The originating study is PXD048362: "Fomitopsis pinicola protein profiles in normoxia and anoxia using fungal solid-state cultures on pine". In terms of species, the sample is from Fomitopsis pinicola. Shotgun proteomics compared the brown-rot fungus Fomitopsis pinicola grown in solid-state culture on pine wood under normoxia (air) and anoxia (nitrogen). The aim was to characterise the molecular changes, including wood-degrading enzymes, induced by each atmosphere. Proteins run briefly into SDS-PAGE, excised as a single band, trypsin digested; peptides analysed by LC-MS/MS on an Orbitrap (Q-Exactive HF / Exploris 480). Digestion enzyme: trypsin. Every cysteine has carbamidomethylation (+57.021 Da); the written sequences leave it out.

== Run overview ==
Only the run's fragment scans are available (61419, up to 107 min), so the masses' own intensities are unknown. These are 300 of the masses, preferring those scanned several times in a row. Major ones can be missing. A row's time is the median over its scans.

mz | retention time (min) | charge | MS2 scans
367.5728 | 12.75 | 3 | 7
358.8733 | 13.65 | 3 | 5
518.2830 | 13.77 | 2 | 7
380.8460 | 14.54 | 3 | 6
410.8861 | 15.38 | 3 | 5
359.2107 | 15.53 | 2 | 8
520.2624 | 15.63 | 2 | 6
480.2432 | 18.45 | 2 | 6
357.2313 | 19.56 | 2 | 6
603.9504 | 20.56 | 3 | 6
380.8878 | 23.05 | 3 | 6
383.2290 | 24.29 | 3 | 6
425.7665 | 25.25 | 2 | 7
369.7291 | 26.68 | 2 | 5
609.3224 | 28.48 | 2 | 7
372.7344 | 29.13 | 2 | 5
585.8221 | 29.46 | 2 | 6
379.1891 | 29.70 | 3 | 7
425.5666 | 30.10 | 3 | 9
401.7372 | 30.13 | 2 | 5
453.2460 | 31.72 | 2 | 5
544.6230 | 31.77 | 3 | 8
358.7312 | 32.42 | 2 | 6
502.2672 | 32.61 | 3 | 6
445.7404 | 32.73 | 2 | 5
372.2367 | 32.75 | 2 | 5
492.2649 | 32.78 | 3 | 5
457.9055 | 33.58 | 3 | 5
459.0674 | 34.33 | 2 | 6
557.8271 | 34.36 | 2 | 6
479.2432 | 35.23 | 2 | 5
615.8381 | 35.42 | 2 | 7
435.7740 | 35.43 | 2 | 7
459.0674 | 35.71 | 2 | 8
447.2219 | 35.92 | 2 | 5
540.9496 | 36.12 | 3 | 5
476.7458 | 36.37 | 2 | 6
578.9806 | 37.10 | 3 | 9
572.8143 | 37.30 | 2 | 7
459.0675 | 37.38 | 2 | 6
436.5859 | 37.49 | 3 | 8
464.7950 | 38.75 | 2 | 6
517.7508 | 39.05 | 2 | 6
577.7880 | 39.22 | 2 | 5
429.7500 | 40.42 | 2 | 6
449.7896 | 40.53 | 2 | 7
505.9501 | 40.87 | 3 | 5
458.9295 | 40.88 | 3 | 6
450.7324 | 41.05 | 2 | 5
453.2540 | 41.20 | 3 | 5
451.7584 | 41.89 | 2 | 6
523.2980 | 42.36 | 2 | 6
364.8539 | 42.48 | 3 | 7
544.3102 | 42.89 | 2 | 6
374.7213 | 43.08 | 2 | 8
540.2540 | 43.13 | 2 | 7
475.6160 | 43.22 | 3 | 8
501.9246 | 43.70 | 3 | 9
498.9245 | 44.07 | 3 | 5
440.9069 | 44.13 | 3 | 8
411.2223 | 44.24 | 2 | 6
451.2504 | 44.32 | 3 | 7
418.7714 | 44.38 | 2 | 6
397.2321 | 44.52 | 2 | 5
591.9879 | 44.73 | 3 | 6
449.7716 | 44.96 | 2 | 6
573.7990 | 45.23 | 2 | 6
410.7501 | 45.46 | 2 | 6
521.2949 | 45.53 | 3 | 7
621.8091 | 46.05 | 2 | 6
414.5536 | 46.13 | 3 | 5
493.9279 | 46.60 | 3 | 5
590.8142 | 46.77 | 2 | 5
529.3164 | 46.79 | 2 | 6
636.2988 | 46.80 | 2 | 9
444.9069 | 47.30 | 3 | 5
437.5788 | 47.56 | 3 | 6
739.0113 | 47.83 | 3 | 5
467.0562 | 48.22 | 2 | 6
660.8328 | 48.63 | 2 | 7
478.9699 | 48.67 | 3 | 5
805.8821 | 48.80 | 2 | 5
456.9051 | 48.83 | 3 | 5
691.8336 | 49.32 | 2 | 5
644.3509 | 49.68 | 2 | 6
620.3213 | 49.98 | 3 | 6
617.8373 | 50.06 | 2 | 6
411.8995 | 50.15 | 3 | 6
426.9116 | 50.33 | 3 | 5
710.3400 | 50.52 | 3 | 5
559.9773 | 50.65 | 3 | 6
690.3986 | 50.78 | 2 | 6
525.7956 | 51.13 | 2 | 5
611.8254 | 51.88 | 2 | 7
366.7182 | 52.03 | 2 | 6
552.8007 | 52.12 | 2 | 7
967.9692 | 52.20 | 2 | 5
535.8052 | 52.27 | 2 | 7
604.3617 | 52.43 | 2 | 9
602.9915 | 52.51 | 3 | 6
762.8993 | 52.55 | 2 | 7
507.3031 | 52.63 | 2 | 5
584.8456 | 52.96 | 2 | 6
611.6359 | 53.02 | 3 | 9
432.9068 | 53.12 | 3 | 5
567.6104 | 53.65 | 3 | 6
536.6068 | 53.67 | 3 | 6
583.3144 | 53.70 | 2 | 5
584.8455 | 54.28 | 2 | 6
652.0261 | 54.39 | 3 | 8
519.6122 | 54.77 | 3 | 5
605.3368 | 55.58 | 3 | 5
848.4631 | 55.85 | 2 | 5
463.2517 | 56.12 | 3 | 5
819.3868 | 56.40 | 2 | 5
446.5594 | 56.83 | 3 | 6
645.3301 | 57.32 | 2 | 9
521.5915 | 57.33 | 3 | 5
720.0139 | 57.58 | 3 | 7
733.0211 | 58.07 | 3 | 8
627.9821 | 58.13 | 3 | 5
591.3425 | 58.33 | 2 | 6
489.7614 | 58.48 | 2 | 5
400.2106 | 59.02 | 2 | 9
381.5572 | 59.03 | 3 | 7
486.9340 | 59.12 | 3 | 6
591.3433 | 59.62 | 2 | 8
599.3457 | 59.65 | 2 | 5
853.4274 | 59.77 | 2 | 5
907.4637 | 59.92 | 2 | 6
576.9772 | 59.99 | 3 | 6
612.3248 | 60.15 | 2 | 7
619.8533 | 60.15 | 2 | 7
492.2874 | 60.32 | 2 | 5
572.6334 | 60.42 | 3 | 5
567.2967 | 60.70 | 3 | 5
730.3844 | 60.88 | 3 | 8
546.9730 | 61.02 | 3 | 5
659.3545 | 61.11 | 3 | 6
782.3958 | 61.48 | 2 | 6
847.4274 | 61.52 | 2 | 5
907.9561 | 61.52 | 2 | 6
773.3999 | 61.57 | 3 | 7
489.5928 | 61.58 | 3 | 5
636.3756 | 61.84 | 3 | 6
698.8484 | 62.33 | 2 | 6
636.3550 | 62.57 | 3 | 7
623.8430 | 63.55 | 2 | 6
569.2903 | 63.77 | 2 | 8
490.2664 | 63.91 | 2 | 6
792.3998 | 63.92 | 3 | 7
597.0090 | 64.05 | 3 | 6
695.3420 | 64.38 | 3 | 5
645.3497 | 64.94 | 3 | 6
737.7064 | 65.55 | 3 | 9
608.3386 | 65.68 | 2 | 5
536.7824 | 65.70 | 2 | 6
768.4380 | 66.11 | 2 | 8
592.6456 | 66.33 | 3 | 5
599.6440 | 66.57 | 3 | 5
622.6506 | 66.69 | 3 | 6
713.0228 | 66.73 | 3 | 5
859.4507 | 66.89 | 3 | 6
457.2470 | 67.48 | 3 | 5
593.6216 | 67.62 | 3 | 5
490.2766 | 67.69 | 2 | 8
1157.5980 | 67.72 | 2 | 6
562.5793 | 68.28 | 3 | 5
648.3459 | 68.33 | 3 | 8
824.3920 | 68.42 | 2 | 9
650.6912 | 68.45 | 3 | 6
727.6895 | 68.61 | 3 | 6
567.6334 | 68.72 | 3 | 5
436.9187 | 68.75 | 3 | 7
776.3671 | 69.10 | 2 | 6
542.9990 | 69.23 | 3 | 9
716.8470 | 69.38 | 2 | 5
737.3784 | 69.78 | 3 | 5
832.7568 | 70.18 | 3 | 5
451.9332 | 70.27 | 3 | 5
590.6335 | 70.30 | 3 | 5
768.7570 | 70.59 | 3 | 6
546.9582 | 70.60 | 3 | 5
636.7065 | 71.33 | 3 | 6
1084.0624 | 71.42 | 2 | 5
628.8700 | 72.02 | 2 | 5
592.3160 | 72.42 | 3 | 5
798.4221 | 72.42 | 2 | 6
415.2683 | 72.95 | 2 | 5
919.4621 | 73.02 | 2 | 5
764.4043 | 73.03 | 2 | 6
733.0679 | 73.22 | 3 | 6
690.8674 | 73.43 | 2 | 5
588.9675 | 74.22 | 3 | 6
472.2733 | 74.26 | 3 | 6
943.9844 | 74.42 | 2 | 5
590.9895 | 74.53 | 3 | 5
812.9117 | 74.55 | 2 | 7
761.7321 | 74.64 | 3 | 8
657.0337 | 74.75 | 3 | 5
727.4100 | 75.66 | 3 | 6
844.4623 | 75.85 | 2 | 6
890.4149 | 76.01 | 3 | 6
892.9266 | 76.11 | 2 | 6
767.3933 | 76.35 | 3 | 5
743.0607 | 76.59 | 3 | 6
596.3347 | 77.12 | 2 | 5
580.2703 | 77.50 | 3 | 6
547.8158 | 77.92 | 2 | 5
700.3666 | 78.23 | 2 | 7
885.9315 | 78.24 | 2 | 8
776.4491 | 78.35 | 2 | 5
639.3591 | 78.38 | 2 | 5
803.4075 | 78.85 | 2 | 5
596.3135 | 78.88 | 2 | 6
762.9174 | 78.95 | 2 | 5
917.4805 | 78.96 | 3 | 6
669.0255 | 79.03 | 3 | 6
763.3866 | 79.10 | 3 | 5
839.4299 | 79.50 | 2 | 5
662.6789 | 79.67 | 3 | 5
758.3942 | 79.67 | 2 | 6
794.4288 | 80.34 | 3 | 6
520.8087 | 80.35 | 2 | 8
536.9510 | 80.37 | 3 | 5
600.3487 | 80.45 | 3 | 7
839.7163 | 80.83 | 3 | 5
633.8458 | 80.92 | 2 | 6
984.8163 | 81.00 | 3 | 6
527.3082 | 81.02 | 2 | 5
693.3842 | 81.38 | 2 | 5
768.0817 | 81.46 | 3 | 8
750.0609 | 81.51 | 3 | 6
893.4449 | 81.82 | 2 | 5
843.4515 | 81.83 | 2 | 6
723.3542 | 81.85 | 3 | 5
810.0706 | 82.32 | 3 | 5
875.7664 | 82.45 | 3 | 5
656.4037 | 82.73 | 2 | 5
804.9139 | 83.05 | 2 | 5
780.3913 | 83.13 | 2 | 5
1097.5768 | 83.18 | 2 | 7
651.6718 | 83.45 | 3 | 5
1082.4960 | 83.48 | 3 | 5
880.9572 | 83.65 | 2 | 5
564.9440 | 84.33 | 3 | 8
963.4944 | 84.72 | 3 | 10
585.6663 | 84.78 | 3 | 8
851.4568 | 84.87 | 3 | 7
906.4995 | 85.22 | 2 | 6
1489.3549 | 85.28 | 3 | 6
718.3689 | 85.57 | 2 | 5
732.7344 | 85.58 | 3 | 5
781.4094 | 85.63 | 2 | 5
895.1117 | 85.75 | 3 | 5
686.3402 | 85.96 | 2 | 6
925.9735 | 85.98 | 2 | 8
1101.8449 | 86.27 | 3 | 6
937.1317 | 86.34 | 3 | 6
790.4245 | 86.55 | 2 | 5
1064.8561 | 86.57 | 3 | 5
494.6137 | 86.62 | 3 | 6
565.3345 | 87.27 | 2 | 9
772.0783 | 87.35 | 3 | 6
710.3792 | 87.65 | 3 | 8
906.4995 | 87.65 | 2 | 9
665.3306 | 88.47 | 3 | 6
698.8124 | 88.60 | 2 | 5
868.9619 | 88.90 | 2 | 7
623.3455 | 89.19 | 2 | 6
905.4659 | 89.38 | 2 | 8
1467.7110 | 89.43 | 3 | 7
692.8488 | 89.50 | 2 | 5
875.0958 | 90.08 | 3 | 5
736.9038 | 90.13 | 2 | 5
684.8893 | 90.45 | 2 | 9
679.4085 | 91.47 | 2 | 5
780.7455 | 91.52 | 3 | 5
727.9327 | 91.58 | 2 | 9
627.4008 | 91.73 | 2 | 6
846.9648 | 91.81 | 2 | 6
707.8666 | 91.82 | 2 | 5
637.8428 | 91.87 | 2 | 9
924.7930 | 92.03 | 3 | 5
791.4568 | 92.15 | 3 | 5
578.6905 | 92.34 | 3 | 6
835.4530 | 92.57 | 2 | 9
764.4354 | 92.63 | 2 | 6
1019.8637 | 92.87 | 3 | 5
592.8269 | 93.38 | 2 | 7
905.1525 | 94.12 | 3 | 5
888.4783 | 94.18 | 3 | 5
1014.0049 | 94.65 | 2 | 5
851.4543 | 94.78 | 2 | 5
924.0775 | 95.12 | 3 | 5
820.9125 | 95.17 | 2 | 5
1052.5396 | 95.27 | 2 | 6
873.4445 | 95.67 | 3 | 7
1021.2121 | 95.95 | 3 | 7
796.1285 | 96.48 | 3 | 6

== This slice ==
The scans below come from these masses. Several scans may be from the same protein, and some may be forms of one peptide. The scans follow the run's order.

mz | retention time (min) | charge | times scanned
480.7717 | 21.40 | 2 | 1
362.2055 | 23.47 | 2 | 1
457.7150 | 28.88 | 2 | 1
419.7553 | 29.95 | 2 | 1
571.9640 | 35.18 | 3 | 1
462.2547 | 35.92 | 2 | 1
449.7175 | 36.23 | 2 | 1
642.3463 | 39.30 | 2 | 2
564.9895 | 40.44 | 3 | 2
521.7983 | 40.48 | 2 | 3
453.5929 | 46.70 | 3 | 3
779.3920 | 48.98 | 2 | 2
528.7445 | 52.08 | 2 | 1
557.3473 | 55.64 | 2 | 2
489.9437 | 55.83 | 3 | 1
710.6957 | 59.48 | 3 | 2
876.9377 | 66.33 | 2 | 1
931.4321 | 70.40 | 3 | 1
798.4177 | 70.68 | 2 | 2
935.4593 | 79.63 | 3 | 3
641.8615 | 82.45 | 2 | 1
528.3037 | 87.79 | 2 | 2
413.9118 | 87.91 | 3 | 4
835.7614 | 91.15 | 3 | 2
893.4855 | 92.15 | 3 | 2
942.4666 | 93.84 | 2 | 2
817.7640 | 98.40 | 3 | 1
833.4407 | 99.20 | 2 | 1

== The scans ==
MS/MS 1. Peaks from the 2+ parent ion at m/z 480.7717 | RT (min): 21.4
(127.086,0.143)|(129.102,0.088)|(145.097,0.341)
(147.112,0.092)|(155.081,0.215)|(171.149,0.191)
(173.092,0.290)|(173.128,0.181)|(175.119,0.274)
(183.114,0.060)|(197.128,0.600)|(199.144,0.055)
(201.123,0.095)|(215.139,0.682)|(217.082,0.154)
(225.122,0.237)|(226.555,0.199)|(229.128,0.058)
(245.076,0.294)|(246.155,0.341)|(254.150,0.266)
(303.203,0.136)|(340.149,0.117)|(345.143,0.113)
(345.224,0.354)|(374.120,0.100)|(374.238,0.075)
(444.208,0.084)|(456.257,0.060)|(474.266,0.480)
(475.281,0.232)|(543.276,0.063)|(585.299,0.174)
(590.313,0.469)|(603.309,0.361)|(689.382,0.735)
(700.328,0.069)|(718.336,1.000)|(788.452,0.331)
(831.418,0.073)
Assigned peaks: y1-H2O 129.102, a2 145.097, y1 147.112, b2-H2O 155.081, b2 173.092, b3-H2O 254.150, y3 303.203, DTAG internal 345.143, y4 374.238, y5 475.281, y6 590.313, y7 689.382, y8 788.452
Sequences that fit:
1. ATVVDTAGVK, high, 99%
From: Cytochrome b-c1 complex subunit 2, mitochondrial (FOMPIDRAFT_1023992, S8E5T2, Fomitopsis schrenkii)

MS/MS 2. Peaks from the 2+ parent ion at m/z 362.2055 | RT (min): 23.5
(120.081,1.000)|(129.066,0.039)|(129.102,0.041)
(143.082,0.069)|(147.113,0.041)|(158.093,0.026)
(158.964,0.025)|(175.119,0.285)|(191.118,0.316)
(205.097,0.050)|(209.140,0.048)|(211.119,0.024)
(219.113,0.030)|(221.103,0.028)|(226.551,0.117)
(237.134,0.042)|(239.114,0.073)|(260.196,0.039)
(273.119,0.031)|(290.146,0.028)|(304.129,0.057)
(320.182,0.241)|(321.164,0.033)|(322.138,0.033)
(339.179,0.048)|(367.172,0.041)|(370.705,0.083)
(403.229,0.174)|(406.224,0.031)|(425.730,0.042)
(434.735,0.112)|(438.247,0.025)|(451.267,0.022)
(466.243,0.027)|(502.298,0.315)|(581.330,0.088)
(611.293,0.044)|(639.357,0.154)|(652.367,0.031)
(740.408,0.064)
Assigned peaks: F immonium 120.081, y1-H2O 129.102, b2 143.082, y1 147.113, y2 260.196, SSF-H2O internal 304.129, SSF internal 322.138, y5 581.330, y6 652.367
Sequences that fit:
1. AASSFLK, fairly high, 90%
From: Cytochrome b-c1 complex subunit 2, mitochondrial (FOMPIDRAFT_1023992, S8E5T2, Fomitopsis schrenkii)

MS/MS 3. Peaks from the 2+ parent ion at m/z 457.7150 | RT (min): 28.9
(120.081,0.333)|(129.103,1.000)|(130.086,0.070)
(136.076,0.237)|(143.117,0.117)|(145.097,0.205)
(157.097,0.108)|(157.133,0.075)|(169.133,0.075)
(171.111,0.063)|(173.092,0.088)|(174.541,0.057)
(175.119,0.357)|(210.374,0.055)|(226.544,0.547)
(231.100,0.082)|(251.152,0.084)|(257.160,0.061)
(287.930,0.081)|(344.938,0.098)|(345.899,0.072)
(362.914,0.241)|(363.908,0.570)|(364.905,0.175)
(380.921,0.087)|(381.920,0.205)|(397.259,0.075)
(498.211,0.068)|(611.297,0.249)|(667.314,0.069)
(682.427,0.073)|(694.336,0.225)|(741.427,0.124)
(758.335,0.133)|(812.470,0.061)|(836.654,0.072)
Assigned peaks: a2 129.103, Y immonium 136.076, b2 157.097, y1 175.119, y3 498.211, y4 611.297, y5-CH4SO 694.336, y5 758.335
Sequences that fit:
1. GVM[+15.9949]LCYR, fairly high, 95%
From: NAD-binding protein (FOMPIDRAFT_86503, S8FEM8, Fomitopsis schrenkii)

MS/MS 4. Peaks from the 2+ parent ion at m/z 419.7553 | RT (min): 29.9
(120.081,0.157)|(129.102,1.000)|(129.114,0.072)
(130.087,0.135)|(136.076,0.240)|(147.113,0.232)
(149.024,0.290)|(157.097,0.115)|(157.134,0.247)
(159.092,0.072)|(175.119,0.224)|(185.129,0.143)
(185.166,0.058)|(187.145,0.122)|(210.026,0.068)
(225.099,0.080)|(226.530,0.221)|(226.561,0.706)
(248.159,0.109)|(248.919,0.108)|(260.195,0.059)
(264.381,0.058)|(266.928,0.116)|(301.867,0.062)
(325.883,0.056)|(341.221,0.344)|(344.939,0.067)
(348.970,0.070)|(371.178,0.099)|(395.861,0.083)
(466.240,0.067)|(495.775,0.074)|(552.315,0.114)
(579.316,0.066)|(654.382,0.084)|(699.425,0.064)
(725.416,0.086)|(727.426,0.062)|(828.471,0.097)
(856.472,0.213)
Assigned peaks: y1-H2O 129.102, y1-NH3 130.087, y1 147.113, a2 157.134, b2 185.129, y3 341.221, y6 654.382, y7 725.416
Sequences that fit:
1. LALAEPPK, fairly high, 95%
From: Enoyl reductase (ER) domain-containing protein (FOMPIDRAFT_1125780, S8E1Z0, Fomitopsis schrenkii)

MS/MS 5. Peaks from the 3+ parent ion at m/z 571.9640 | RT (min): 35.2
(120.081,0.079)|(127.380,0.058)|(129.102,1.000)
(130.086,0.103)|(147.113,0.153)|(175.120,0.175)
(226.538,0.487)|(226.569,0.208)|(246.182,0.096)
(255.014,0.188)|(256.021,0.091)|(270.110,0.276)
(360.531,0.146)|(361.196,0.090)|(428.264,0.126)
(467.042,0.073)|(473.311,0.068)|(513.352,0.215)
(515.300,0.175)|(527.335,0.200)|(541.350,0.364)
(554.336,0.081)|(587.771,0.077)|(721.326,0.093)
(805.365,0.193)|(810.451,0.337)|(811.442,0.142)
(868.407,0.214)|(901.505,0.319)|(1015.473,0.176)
Assigned peaks: y1-H2O 129.102, y1-NH3 130.086, y1 147.113, y2 246.182, PGD internal 270.110, b4 428.264, a5 513.352, b5 541.350, y7 805.365, b8 810.451
Sequences that fit:
1. RSLALPGDVSNENDVK, fairly high, 90%
From: NAD-binding protein (FOMPIDRAFT_86503, S8FEM8, Fomitopsis schrenkii)

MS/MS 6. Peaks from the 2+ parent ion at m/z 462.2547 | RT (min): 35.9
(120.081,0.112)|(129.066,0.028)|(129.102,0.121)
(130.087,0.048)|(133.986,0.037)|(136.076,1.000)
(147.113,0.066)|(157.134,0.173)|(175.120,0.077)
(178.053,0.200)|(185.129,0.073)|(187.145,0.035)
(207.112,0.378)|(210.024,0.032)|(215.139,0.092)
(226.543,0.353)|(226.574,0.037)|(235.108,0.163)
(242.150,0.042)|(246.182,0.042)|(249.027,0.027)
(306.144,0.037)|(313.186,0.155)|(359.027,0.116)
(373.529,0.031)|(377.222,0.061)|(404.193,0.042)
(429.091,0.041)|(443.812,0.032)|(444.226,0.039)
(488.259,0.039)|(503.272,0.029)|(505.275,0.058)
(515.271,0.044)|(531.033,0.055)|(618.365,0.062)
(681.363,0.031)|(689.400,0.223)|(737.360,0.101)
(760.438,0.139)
Assigned peaks: y1-H2O 129.102, y1-NH3 130.087, Y immonium 136.076, y1 147.113, AI-CO internal 157.134, AI internal 185.129, a2 207.112, b2 235.108, IQ internal 242.150, y2 246.182, b3 306.144, AIQ internal 313.186, y3 377.222, AIQM internal 444.226, y4-NH3 488.259, y4 505.275, y5 618.365, y6 689.400, y7 760.438
Sequences that fit:
1. YAAIQMVK, fairly high, 95%
2. YAALQMVK, very low, 5%
From: NAD-binding protein (FOMPIDRAFT_86503, S8FEM8, Fomitopsis schrenkii)

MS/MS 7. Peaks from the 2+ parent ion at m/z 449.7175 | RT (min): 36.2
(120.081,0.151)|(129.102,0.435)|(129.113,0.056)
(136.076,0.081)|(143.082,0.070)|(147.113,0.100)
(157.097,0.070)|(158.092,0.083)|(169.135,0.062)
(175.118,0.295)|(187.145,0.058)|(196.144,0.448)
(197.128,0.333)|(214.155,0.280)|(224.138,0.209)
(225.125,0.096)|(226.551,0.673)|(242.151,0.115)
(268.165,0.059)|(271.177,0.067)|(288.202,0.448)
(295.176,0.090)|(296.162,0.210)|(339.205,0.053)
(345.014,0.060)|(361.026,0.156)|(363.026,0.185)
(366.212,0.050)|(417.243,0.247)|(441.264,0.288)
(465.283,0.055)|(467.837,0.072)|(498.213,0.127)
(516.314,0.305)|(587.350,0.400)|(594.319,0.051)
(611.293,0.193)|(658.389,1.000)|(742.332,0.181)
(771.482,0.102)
Against scan 3, this peptide measures about 16.00 Da lighter. The peaks in common include that scan's b2, y1, y3 and y4. Moved by the same mass: that scan's y5 to 742.332.
Assigned peaks: a2 129.102, R immonium 129.113, Y immonium 136.076, b2 157.097, y1-NH3 158.092, y1 175.118, y3 498.213, y4 611.293, y5 742.332
Sequences that fit:
1. GVMLCYR, fairly high, 95%
From: NAD-binding protein (FOMPIDRAFT_86503, S8FEM8, Fomitopsis schrenkii)

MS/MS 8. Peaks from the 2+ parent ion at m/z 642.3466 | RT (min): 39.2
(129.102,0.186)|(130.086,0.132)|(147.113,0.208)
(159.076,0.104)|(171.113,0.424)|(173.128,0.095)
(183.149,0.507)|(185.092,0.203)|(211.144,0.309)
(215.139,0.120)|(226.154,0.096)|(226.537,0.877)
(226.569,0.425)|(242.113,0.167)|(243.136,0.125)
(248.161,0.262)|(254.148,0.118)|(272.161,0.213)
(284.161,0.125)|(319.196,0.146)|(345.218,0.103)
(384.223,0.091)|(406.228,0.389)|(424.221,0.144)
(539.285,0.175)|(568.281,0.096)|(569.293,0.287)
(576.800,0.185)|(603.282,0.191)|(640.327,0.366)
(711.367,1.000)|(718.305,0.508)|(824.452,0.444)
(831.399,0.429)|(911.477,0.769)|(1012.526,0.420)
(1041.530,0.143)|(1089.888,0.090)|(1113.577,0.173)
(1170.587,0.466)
Assigned peaks: y1-H2O 129.102, y1-NH3 130.086, y1 147.113, GT internal 159.076, b2 171.113, y2 248.161, b3-H2O 254.148, b3 272.161, y3 319.196, y4 406.228, y5 569.293, y12-H2O++ 576.800, y6 640.327, y7 711.367, y8 824.452, y9 911.477, y10 1012.526, y11 1113.577, y12 1170.587
Sequences that fit:
1. IGTTSLAAYSATK, high, 99%
From: NAD-binding protein (FOMPIDRAFT_86503, S8FEM8, Fomitopsis schrenkii)

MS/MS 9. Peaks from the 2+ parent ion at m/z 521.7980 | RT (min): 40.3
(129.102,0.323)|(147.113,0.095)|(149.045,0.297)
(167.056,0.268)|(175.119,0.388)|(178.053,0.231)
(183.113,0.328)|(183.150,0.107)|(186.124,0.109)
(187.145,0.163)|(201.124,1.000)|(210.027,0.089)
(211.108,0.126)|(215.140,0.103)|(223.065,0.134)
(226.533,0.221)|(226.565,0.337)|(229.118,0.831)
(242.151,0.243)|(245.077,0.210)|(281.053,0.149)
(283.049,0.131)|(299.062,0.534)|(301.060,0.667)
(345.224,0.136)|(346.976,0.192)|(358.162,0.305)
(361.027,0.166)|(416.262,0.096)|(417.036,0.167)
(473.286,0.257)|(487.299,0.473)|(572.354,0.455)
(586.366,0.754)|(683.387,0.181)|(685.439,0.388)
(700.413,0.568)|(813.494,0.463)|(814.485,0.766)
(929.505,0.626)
Assigned peaks: -
Sequences that fit: unknown

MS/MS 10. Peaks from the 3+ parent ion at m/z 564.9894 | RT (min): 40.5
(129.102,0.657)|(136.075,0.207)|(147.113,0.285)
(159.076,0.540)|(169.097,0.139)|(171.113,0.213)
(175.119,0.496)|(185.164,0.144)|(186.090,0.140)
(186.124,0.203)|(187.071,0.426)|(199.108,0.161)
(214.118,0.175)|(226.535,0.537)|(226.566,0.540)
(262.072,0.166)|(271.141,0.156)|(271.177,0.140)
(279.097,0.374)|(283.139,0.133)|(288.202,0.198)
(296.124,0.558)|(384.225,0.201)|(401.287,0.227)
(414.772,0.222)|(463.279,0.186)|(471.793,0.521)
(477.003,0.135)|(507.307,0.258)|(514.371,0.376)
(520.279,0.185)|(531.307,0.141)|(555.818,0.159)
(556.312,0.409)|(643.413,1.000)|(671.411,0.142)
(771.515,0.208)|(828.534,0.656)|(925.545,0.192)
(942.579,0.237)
Assigned peaks: y1-H2O 129.102, y1 147.113, a2 171.113, b2 199.108, y15+++ 531.307
Sequences that fit:
1. TPELVATGEVKPNPIK, low, 60%
2. something else, low, 40%
From: Enoyl reductase (ER) domain-containing protein (FOMPIDRAFT_1125780, S8E1Z0, Fomitopsis schrenkii), if the peptide is right

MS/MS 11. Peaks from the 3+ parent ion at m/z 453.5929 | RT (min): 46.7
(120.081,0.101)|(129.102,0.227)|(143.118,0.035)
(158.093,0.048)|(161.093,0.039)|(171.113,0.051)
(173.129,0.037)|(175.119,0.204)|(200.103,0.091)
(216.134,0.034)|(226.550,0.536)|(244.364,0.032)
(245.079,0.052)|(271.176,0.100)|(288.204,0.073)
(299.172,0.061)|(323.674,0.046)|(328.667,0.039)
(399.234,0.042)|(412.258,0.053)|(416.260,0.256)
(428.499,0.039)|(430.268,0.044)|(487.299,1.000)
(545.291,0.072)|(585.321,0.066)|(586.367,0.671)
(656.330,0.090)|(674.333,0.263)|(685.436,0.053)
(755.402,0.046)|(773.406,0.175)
Assigned peaks: -
Sequences that fit: no reliable match

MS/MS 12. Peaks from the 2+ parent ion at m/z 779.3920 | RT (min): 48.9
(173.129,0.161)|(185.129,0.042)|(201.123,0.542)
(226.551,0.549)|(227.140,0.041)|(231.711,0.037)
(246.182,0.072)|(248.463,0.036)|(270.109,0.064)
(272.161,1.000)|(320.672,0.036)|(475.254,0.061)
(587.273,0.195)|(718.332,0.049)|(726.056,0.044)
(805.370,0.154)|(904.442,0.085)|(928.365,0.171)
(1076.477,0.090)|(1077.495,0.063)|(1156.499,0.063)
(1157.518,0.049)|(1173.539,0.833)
Compared with scan 5, this peptide measures about 156.10 Da lighter. The peaks in common include that scan's y2 and y7. Moved by the same mass: that scan's b4 to 272.161 (b3 here).
Assigned peaks: a2 173.129, LA internal 185.129, b2 201.123, y2 246.182, PGD internal 270.109, b3 272.161, y4 475.254, y11++ 587.273, y6 718.332, y7 805.370, y8 904.442, y10 1076.477, y11-NH3 1156.499, y11 1173.539
Sequences that fit:
1. SLALPGDVSNENDVK, high, 99%
From: NAD-binding protein (FOMPIDRAFT_86503, S8FEM8, Fomitopsis schrenkii)

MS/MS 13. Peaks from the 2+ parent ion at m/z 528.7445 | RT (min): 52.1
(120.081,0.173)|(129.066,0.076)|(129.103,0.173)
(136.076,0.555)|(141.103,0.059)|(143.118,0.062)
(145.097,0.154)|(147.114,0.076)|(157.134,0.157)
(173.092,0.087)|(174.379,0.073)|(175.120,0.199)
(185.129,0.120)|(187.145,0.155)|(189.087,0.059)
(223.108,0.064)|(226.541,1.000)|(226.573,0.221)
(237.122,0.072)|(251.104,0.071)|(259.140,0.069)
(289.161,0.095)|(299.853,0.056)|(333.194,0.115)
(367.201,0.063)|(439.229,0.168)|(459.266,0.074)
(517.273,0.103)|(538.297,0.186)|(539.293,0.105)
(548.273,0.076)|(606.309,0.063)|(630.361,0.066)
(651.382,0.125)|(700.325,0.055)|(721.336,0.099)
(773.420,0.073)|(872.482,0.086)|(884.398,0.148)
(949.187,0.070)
Assigned peaks: y1-H2O 129.103, Y immonium 136.076, a2 145.097, y1 147.114, b2 173.092, y2 333.194, y4 606.309, y5 721.336, y6 884.398
Sequences that fit:
1. ATYDLCWK, high, 99%
From: Enoyl reductase (ER) domain-containing protein (FOMPIDRAFT_1125780, S8E1Z0, Fomitopsis schrenkii)

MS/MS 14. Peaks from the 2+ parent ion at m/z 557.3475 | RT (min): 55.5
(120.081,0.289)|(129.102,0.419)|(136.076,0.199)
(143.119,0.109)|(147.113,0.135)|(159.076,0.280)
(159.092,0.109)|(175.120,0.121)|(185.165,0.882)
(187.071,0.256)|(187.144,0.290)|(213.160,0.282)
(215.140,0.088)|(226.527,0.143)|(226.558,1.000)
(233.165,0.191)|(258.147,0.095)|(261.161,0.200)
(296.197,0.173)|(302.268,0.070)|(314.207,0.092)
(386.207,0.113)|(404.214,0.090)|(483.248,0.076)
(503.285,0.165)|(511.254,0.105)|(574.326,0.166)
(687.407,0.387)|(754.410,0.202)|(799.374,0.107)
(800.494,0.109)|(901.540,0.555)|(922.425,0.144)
Assigned peaks: y1-H2O 129.102, y1 147.113, a2 185.165, TI-CO internal 187.144, b2 213.160, TI internal 215.140, y2-H2O 258.147, b3-H2O 296.197, b3 314.207, y3-H2O 386.207, y3 404.214, y4 503.285, y5 574.326, y6 687.407, y7 800.494, y8 901.540
Sequences that fit:
1. LVTILAVQEK, high, 99%
From: Enoyl reductase (ER) domain-containing protein (FOMPIDRAFT_1125780, S8E1Z0, Fomitopsis schrenkii)

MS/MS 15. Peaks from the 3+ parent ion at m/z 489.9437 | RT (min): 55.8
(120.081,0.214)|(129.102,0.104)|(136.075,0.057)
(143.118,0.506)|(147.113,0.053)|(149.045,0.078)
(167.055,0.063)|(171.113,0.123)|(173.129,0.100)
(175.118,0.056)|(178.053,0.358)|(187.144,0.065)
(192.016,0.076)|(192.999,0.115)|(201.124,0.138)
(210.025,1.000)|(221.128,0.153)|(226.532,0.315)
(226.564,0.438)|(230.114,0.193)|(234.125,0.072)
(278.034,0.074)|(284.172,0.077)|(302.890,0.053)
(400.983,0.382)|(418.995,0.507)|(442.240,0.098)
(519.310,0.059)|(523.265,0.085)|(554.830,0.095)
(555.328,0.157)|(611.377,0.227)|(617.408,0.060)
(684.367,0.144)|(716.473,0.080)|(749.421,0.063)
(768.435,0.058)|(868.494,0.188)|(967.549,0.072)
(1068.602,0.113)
Assigned peaks: y1-H2O 129.102, a2 143.118, y1 147.113, b2 171.113, y2 284.172, y4 442.240, y5 555.328, y6 684.367, y8 868.494, y9 967.549, y10 1068.602
Sequences that fit:
1. GLTQTVALELASHK, high, 99%
From: NAD-binding protein (FOMPIDRAFT_86503, S8FEM8, Fomitopsis schrenkii)

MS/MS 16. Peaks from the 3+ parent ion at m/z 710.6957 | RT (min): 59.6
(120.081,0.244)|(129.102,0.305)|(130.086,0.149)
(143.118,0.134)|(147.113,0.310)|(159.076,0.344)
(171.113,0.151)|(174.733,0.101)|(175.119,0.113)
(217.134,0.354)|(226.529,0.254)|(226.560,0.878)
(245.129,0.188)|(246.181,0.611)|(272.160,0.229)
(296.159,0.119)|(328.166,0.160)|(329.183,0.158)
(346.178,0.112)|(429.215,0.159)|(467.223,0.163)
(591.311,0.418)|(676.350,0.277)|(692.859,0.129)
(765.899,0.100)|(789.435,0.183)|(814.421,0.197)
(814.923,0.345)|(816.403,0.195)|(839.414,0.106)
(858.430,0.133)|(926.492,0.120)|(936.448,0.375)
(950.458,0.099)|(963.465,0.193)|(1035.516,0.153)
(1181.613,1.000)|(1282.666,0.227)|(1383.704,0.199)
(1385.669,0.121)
Assigned peaks: F immonium 120.081, y1-H2O 129.102, y1-NH3 130.086, GL-CO internal 143.118, y1 147.113, b2 159.076, GL internal 171.113, PF-CO internal 217.134, PF internal 245.129, y2 246.181, b3 272.160, PFT-H2O internal 328.166, b4 329.183, PFT internal 346.178, y11++ 591.311, y14++ 765.899, y7 789.435, y15++ 814.421, y15++ isotope 814.923, y8 926.492, y11 1181.613, y12 1282.666, y13 1383.704
Sequences that fit:
1. TGLGSSPFTTPGTHVSVED[+14.0157]VK, low, 40%
2. TGLGSSPFTTPGTHVSVE[+14.0157]DVK, very low, 25%
3. something else, very low, 35%
From: Cytochrome b-c1 complex subunit 2, mitochondrial (FOMPIDRAFT_1023992, S8E5T2, Fomitopsis schrenkii), if the peptide is right

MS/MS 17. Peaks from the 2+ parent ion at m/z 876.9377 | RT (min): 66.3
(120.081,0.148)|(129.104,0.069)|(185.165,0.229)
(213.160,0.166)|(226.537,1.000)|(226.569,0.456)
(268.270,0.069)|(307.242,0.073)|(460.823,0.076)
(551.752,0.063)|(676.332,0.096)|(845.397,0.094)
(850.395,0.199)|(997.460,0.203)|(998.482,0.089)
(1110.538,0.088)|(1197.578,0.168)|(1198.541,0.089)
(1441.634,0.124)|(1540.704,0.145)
Assigned peaks: F immonium 120.081, a2 185.165, b2 213.160, y6 676.332, y8 850.395, y9 997.460, y10 1110.538, y11 1197.578, y13 1441.634, y14 1540.704
Sequences that fit:
1. IVVDESLFSSTSSPER, fairly high, 90%
From: DNA polymerase V (FOMPIDRAFT_1110649, S8ETT1, Fomitopsis schrenkii)

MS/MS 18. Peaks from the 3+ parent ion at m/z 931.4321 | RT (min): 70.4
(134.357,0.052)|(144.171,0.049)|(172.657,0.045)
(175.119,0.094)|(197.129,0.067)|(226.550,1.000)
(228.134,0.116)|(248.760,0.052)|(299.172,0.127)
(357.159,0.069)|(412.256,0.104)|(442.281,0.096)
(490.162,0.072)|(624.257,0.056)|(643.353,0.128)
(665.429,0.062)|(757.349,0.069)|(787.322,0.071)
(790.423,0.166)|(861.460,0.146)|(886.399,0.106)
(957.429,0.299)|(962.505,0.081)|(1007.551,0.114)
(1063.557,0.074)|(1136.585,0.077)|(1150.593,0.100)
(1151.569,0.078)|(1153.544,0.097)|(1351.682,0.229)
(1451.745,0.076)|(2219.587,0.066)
Assigned peaks: y1 175.119, PVC internal 357.159, y4 442.281, CEAE internal 490.162, b5 624.257, y6 643.353, b13++ 757.349, b6 787.322, y7 790.423, y8 861.460, b7 886.399, b8 957.429, y9 962.505, y10 1063.557, y11 1150.593, b10 1153.544
Sequences that fit:
1. HELDEYVAPVCEAESTTAFSNPAVR, high, 99%
From: Cytochrome b-c1 complex subunit 2, mitochondrial (FOMPIDRAFT_1023992, S8E5T2, Fomitopsis schrenkii)
Probable second peptide in the scan: NIALVSQEPTLYSGTIR [z=2] - b2 228.134, b3 299.172, b4 412.256, y9 1007.551, y12 1351.682

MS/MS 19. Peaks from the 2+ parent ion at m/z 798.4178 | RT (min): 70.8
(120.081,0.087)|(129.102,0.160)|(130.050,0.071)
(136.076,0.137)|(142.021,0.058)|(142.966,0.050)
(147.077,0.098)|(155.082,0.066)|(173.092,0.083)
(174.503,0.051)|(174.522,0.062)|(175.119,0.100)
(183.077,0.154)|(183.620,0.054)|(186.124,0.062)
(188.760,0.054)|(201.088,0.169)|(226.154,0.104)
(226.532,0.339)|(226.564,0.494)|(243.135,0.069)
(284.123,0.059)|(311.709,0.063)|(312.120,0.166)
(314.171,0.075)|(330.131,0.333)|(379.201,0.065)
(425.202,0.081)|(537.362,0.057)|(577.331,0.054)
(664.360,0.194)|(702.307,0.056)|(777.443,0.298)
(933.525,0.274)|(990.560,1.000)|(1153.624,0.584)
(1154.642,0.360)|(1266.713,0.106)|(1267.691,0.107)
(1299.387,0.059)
Assigned peaks: Y immonium 136.076, a2 173.092, y1 175.119, b2-H2O 183.077, b2 201.088, EL internal 243.135, b3-H2O 312.120, AEL internal 314.171, b3 330.131, b4-H2O 425.202, y5 577.331, y6 664.360, b7-H2O 702.307, y7 777.443, y10 990.560, y11 1153.624, y12 1266.713
Sequences that fit:
1. EAELYGGVLSTSLTR, high, 99%
From: Cytochrome b-c1 complex subunit 2, mitochondrial (FOMPIDRAFT_1023992, S8E5T2, Fomitopsis schrenkii)

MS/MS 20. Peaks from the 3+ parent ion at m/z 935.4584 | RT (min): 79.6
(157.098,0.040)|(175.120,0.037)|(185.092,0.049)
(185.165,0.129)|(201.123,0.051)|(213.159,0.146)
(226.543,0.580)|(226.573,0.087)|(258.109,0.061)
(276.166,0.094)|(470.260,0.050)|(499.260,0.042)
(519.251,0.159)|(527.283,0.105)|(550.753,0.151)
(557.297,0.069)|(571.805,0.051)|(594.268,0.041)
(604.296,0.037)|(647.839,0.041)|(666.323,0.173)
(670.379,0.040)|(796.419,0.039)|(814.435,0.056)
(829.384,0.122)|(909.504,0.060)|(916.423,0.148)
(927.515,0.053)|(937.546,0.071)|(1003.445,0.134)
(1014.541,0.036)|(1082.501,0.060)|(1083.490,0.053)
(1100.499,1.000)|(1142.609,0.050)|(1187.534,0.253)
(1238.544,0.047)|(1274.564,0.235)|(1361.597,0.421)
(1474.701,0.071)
Assigned peaks: SP-CO internal 157.098, y1 175.120, SP internal 185.092, a2 185.165, SL internal 201.123, b2 213.159, EQ internal 258.109, y2 276.166, b4 470.260, y5 519.251, y10++ 550.753, b5 557.297, y11++ 594.268, y6 666.323, b6 670.379, b8-H2O 796.419, b8 814.435, y7 829.384, b9-H2O 909.504, y8 916.423, b9 927.515, y9 1003.445, b10 1014.541, y10-H2O 1082.501, y10-NH3 1083.490, y10 1100.499, b12 1142.609, y11 1187.534, y12 1274.564, y13 1361.597, y14 1474.701
Sequences that fit:
1. LVEQSLGSLSGASTLSSSPSSYFGGETR, high, 99%
From: Cytochrome b-c1 complex subunit 2, mitochondrial (FOMPIDRAFT_1023992, S8E5T2, Fomitopsis schrenkii)

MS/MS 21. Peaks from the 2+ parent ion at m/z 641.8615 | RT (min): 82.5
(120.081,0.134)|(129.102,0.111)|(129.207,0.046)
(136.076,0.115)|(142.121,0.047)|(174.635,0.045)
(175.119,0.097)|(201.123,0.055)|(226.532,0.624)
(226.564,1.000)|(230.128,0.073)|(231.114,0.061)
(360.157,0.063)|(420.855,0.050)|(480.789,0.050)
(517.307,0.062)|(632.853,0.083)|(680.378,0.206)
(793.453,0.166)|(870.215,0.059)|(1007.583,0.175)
Assigned peaks: F immonium 120.081, Y immonium 136.076, y1 175.119, b3-NH3 360.157, y5 517.307, parent-H2O++ 632.853, y7 793.453, y9 1007.583
Sequences that fit:
1. QFTLLYTALGR, high, 99%
From: Enoyl reductase (ER) domain-containing protein (FOMPIDRAFT_1125780, S8E1Z0, Fomitopsis schrenkii)

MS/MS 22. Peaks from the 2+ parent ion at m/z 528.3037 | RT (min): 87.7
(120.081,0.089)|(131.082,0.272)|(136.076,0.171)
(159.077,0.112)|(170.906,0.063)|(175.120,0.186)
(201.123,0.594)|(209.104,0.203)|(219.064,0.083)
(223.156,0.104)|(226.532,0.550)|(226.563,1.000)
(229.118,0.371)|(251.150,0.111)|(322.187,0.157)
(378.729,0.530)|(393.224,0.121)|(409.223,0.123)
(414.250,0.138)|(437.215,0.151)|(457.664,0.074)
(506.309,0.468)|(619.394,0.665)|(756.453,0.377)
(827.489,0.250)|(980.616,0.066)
Assigned peaks: F immonium 120.081, y1 175.120, a2 201.123, AH internal 209.104, HL-CO internal 223.156, b2 229.118, HL internal 251.150, y2 322.187, y6++ 378.729, y3 393.224, a4 409.223, y7++ 414.250, b4 437.215, y4 506.309, y5 619.394, y6 756.453, y7 827.489
Sequences that fit:
1. DLAHLLAFR, medium, 70%
2. DLAHLIAFR, very low, 30%
From: Cytochrome b-c1 complex subunit 2, mitochondrial (FOMPIDRAFT_1023992, S8E5T2, Fomitopsis schrenkii)

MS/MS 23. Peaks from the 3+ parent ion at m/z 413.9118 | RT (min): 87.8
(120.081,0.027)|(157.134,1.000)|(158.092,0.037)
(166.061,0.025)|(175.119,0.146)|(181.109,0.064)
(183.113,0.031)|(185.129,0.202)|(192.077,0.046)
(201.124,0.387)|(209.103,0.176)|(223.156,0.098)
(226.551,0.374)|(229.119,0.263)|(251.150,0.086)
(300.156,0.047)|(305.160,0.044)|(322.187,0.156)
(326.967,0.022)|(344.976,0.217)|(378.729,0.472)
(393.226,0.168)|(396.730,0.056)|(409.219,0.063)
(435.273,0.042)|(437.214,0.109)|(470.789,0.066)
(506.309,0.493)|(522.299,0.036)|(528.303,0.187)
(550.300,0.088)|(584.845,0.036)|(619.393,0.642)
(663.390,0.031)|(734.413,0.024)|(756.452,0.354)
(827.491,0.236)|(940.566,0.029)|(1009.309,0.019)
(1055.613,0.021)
Assigned peaks: F immonium 120.081, a2 157.134, y1-NH3 158.092, y1 175.119, AH-CO internal 181.109, b2 185.129, LD-CO internal 201.124, AH internal 209.103, HL-CO internal 223.156, LD internal 229.119, HL internal 251.150, b3 300.156, y2-NH3 305.160, y2 322.187, y6++ 378.729, y3 393.226, LAHL internal 435.273, DLAH internal 437.214, y8++ 470.789, y4 506.309, y9++ 528.303, y10++ 584.845, y5 619.393, b7 734.413, y6 756.452, y7 827.491, y8 940.566
Sequences that fit:
1. ALDLAHLLAFR, medium, 75%
2. ALDLAHLIAFR, very low, 25%
From: Cytochrome b-c1 complex subunit 2, mitochondrial (FOMPIDRAFT_1023992, S8E5T2, Fomitopsis schrenkii)

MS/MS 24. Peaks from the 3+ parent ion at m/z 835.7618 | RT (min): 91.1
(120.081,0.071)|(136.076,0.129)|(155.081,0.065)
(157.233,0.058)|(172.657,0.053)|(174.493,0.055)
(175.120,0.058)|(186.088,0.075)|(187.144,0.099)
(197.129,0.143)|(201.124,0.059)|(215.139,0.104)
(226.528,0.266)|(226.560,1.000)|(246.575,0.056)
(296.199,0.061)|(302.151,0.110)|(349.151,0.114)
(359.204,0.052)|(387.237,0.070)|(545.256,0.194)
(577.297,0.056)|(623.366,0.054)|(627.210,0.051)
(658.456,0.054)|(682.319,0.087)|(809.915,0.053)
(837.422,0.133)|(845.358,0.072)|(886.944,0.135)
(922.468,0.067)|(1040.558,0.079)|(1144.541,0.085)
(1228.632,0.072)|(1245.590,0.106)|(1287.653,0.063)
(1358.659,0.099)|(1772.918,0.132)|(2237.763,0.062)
Assigned peaks: F immonium 120.081, Y immonium 136.076, a2 187.144, b2-H2O 197.129, y2-NH3 201.124, b2 215.139, b3-H2O 296.199, PGF internal 302.151, NAY internal 349.151, y5 545.256, y6 682.319, y14++ 809.915, y16++ 886.944, y17++ 922.468, y10 1144.541, y11 1245.590, y12 1358.659, y16 1772.918
Sequences that fit:
1. ITVNAYAPGFILTDLAYHPDDAK, fairly high, 90%
From: NAD-binding protein (FOMPIDRAFT_86503, S8FEM8, Fomitopsis schrenkii)

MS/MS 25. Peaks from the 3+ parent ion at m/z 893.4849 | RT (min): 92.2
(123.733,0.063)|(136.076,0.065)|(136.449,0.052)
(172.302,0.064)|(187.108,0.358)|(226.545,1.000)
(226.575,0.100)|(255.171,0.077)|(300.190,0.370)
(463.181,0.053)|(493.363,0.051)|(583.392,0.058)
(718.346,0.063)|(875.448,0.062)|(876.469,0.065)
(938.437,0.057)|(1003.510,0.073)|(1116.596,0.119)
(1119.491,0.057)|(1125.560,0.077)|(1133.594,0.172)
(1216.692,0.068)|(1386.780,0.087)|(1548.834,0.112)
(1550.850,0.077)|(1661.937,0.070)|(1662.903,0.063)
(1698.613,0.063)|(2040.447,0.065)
Assigned peaks: Y immonium 136.076, b2 187.108, b3 300.190, PYSD internal 463.181, b8 875.448, y9 1003.510, y10 1116.596, y21++ 1133.594, y14 1548.834, y15 1661.937
Sequences that fit:
1. SVLLPYSDAALYGIVIQGADTERVK, fairly high, 90%
From: Cytochrome b-c1 complex subunit 2, mitochondrial (FOMPIDRAFT_1023992, S8E5T2, Fomitopsis schrenkii)

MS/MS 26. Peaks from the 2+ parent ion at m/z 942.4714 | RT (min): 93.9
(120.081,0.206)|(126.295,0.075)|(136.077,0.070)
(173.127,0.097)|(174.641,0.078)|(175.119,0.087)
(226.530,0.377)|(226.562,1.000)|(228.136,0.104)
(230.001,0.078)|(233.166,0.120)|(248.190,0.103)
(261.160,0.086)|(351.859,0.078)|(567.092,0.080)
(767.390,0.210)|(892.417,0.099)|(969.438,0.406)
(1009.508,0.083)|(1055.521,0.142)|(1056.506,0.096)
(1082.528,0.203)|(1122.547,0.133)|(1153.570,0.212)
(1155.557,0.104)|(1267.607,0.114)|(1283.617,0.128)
Assigned peaks: F immonium 120.081, Y immonium 136.077, y1 175.119, GGL internal 228.136, a2 233.166, b2 261.160, y6 767.390, y8 969.438, y9 1082.528, y10 1153.570, y11 1267.607
Sequences that fit:
1. LFEGGLNAISDGLQYMR, fairly high, 90%
From: Enoyl reductase (ER) domain-containing protein (FOMPIDRAFT_1125780, S8E1Z0, Fomitopsis schrenkii)

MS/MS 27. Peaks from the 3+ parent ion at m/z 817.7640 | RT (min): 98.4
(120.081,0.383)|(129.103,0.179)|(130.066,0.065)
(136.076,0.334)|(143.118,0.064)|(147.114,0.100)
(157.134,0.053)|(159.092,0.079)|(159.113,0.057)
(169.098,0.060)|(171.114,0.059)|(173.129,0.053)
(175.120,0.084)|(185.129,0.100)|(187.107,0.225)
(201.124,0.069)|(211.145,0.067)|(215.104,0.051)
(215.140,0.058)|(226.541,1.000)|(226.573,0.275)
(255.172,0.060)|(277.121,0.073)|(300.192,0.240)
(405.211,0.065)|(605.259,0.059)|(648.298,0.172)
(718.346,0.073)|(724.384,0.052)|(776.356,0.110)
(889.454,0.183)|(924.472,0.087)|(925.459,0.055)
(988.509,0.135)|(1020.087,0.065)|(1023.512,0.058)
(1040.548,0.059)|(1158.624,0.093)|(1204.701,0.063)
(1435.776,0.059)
Against scan 25, this peptide measures about 227.16 Da lighter. Recurring here: scan 25's b2 and b3. Shifted by that mass: that scan's y9 to 776.356 (y7 here).
Assigned peaks: Y immonium 136.076, a2 159.113, b2-H2O 169.098, y1 175.120, b2 187.107, b3 300.192, y3 405.211, PYSDAA internal 605.259, y6 648.298, y7 776.356, y9 988.509, y11 1158.624
Sequences that fit:
1. SVLLPYSDAALYGIVIQGADTER, fairly high, 90%
From: Cytochrome b-c1 complex subunit 2, mitochondrial (FOMPIDRAFT_1023992, S8E5T2, Fomitopsis schrenkii)

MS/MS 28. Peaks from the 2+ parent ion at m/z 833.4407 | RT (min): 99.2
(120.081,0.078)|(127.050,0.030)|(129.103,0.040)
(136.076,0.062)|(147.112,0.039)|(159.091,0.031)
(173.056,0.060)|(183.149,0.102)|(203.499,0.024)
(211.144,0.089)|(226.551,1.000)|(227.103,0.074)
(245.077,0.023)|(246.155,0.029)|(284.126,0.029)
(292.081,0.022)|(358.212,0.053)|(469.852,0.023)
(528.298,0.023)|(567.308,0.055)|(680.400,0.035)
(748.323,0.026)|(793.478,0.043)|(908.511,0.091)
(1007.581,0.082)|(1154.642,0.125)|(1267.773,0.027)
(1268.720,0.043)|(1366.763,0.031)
Assigned peaks: F immonium 120.081, y1-H2O 129.103, y1 147.112, b2 173.056, PLF internal 358.212, y5 567.308, y6 680.400, y7 793.478, y8 908.511, y9 1007.581, y10 1154.642
Sequences that fit:
1. GDEPLFVDILSSFVK, high, 99%
From: Cytochrome b-c1 complex subunit 2, mitochondrial (FOMPIDRAFT_1023992, S8E5T2, Fomitopsis schrenkii)

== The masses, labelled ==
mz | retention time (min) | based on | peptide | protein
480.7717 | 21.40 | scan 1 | ATVVDTAGVK | Cytochrome b-c1 complex subunit 2, mitochondrial (S8E5T2)
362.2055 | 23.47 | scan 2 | AASSFLK | Cytochrome b-c1 complex subunit 2, mitochondrial (S8E5T2)
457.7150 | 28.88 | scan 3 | GVM[+15.9949]LCYR | NAD-binding protein (S8FEM8)
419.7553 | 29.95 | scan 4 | LALAEPPK | Enoyl reductase (ER) domain-containing protein (S8E1Z0)
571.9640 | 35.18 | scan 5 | RSLALPGDVSNENDVK | NAD-binding protein (S8FEM8)
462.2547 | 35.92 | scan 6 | YAAIQMVK | NAD-binding protein (S8FEM8)
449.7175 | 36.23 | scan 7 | GVMLCYR | NAD-binding protein (S8FEM8)
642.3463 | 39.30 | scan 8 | IGTTSLAAYSATK | NAD-binding protein (S8FEM8)
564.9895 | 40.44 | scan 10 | TPELVATGEVKPNPIK (uncertain) | Enoyl reductase (ER) domain-containing protein (S8E1Z0), if the peptide is right
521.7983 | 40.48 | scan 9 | unassigned | -
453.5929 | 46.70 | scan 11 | unassigned | -
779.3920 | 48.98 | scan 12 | SLALPGDVSNENDVK | NAD-binding protein (S8FEM8)
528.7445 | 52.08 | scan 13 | ATYDLCWK | Enoyl reductase (ER) domain-containing protein (S8E1Z0)
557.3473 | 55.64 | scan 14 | LVTILAVQEK | Enoyl reductase (ER) domain-containing protein (S8E1Z0)
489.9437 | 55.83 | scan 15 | GLTQTVALELASHK | NAD-binding protein (S8FEM8)
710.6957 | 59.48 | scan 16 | TGLGSSPFTTPGTHVSVED[+14.0157]VK (only a guess) | Cytochrome b-c1 complex subunit 2, mitochondrial (S8E5T2), if the peptide is right
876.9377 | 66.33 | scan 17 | IVVDESLFSSTSSPER | DNA polymerase V (S8ETT1)
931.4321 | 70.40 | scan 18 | HELDEYVAPVCEAESTTAFSNPAVR | Cytochrome b-c1 complex subunit 2, mitochondrial (S8E5T2)
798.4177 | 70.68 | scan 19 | EAELYGGVLSTSLTR | Cytochrome b-c1 complex subunit 2, mitochondrial (S8E5T2)
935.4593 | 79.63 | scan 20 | LVEQSLGSLSGASTLSSSPSSYFGGETR | Cytochrome b-c1 complex subunit 2, mitochondrial (S8E5T2)
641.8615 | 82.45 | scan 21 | QFTLLYTALGR | Enoyl reductase (ER) domain-containing protein (S8E1Z0)
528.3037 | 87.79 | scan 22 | DLAHLLAFR (I or L uncertain) | Cytochrome b-c1 complex subunit 2, mitochondrial (S8E5T2)
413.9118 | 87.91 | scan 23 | ALDLAHLLAFR (I or L uncertain) | Cytochrome b-c1 complex subunit 2, mitochondrial (S8E5T2)
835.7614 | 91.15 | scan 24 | ITVNAYAPGFILTDLAYHPDDAK | NAD-binding protein (S8FEM8)
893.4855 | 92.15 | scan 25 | SVLLPYSDAALYGIVIQGADTERVK | Cytochrome b-c1 complex subunit 2, mitochondrial (S8E5T2)
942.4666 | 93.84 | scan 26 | LFEGGLNAISDGLQYMR | Enoyl reductase (ER) domain-containing protein (S8E1Z0)
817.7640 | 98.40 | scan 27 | SVLLPYSDAALYGIVIQGADTER | Cytochrome b-c1 complex subunit 2, mitochondrial (S8E5T2)
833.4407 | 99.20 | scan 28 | GDEPLFVDILSSFVK | Cytochrome b-c1 complex subunit 2, mitochondrial (S8E5T2)

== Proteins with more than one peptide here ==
- Scans 1, 2, 18, 19, 20, 22, 23, 25, 27 and 28: 10 peptides of Cytochrome b-c1 complex subunit 2, mitochondrial (FOMPIDRAFT_1023992, S8E5T2, Fomitopsis schrenkii). These scans cover residues 20-29, 81-95, 107-121, 128-163, 211-238, 296-320 and 395-401 of its 423 residues. Scan 16 may belong here too.
- Scans 3, 5, 6, 7, 8, 12, 15 and 24: 7 peptides of NAD-binding protein (FOMPIDRAFT_86503, S8FEM8, Fomitopsis schrenkii). These scans cover residues 58-73, 119-133, 150-162 and 167-203 of its 259 residues.
- Scans 4, 13, 14, 21 and 26: 5 peptides of Enoyl reductase (ER) domain-containing protein (FOMPIDRAFT_1125780, S8E1Z0, Fomitopsis schrenkii). These scans cover residues 104-111, 142-149, 248-257, 268-278 and 319-335 of its 349 residues. Scan 10 may belong here too.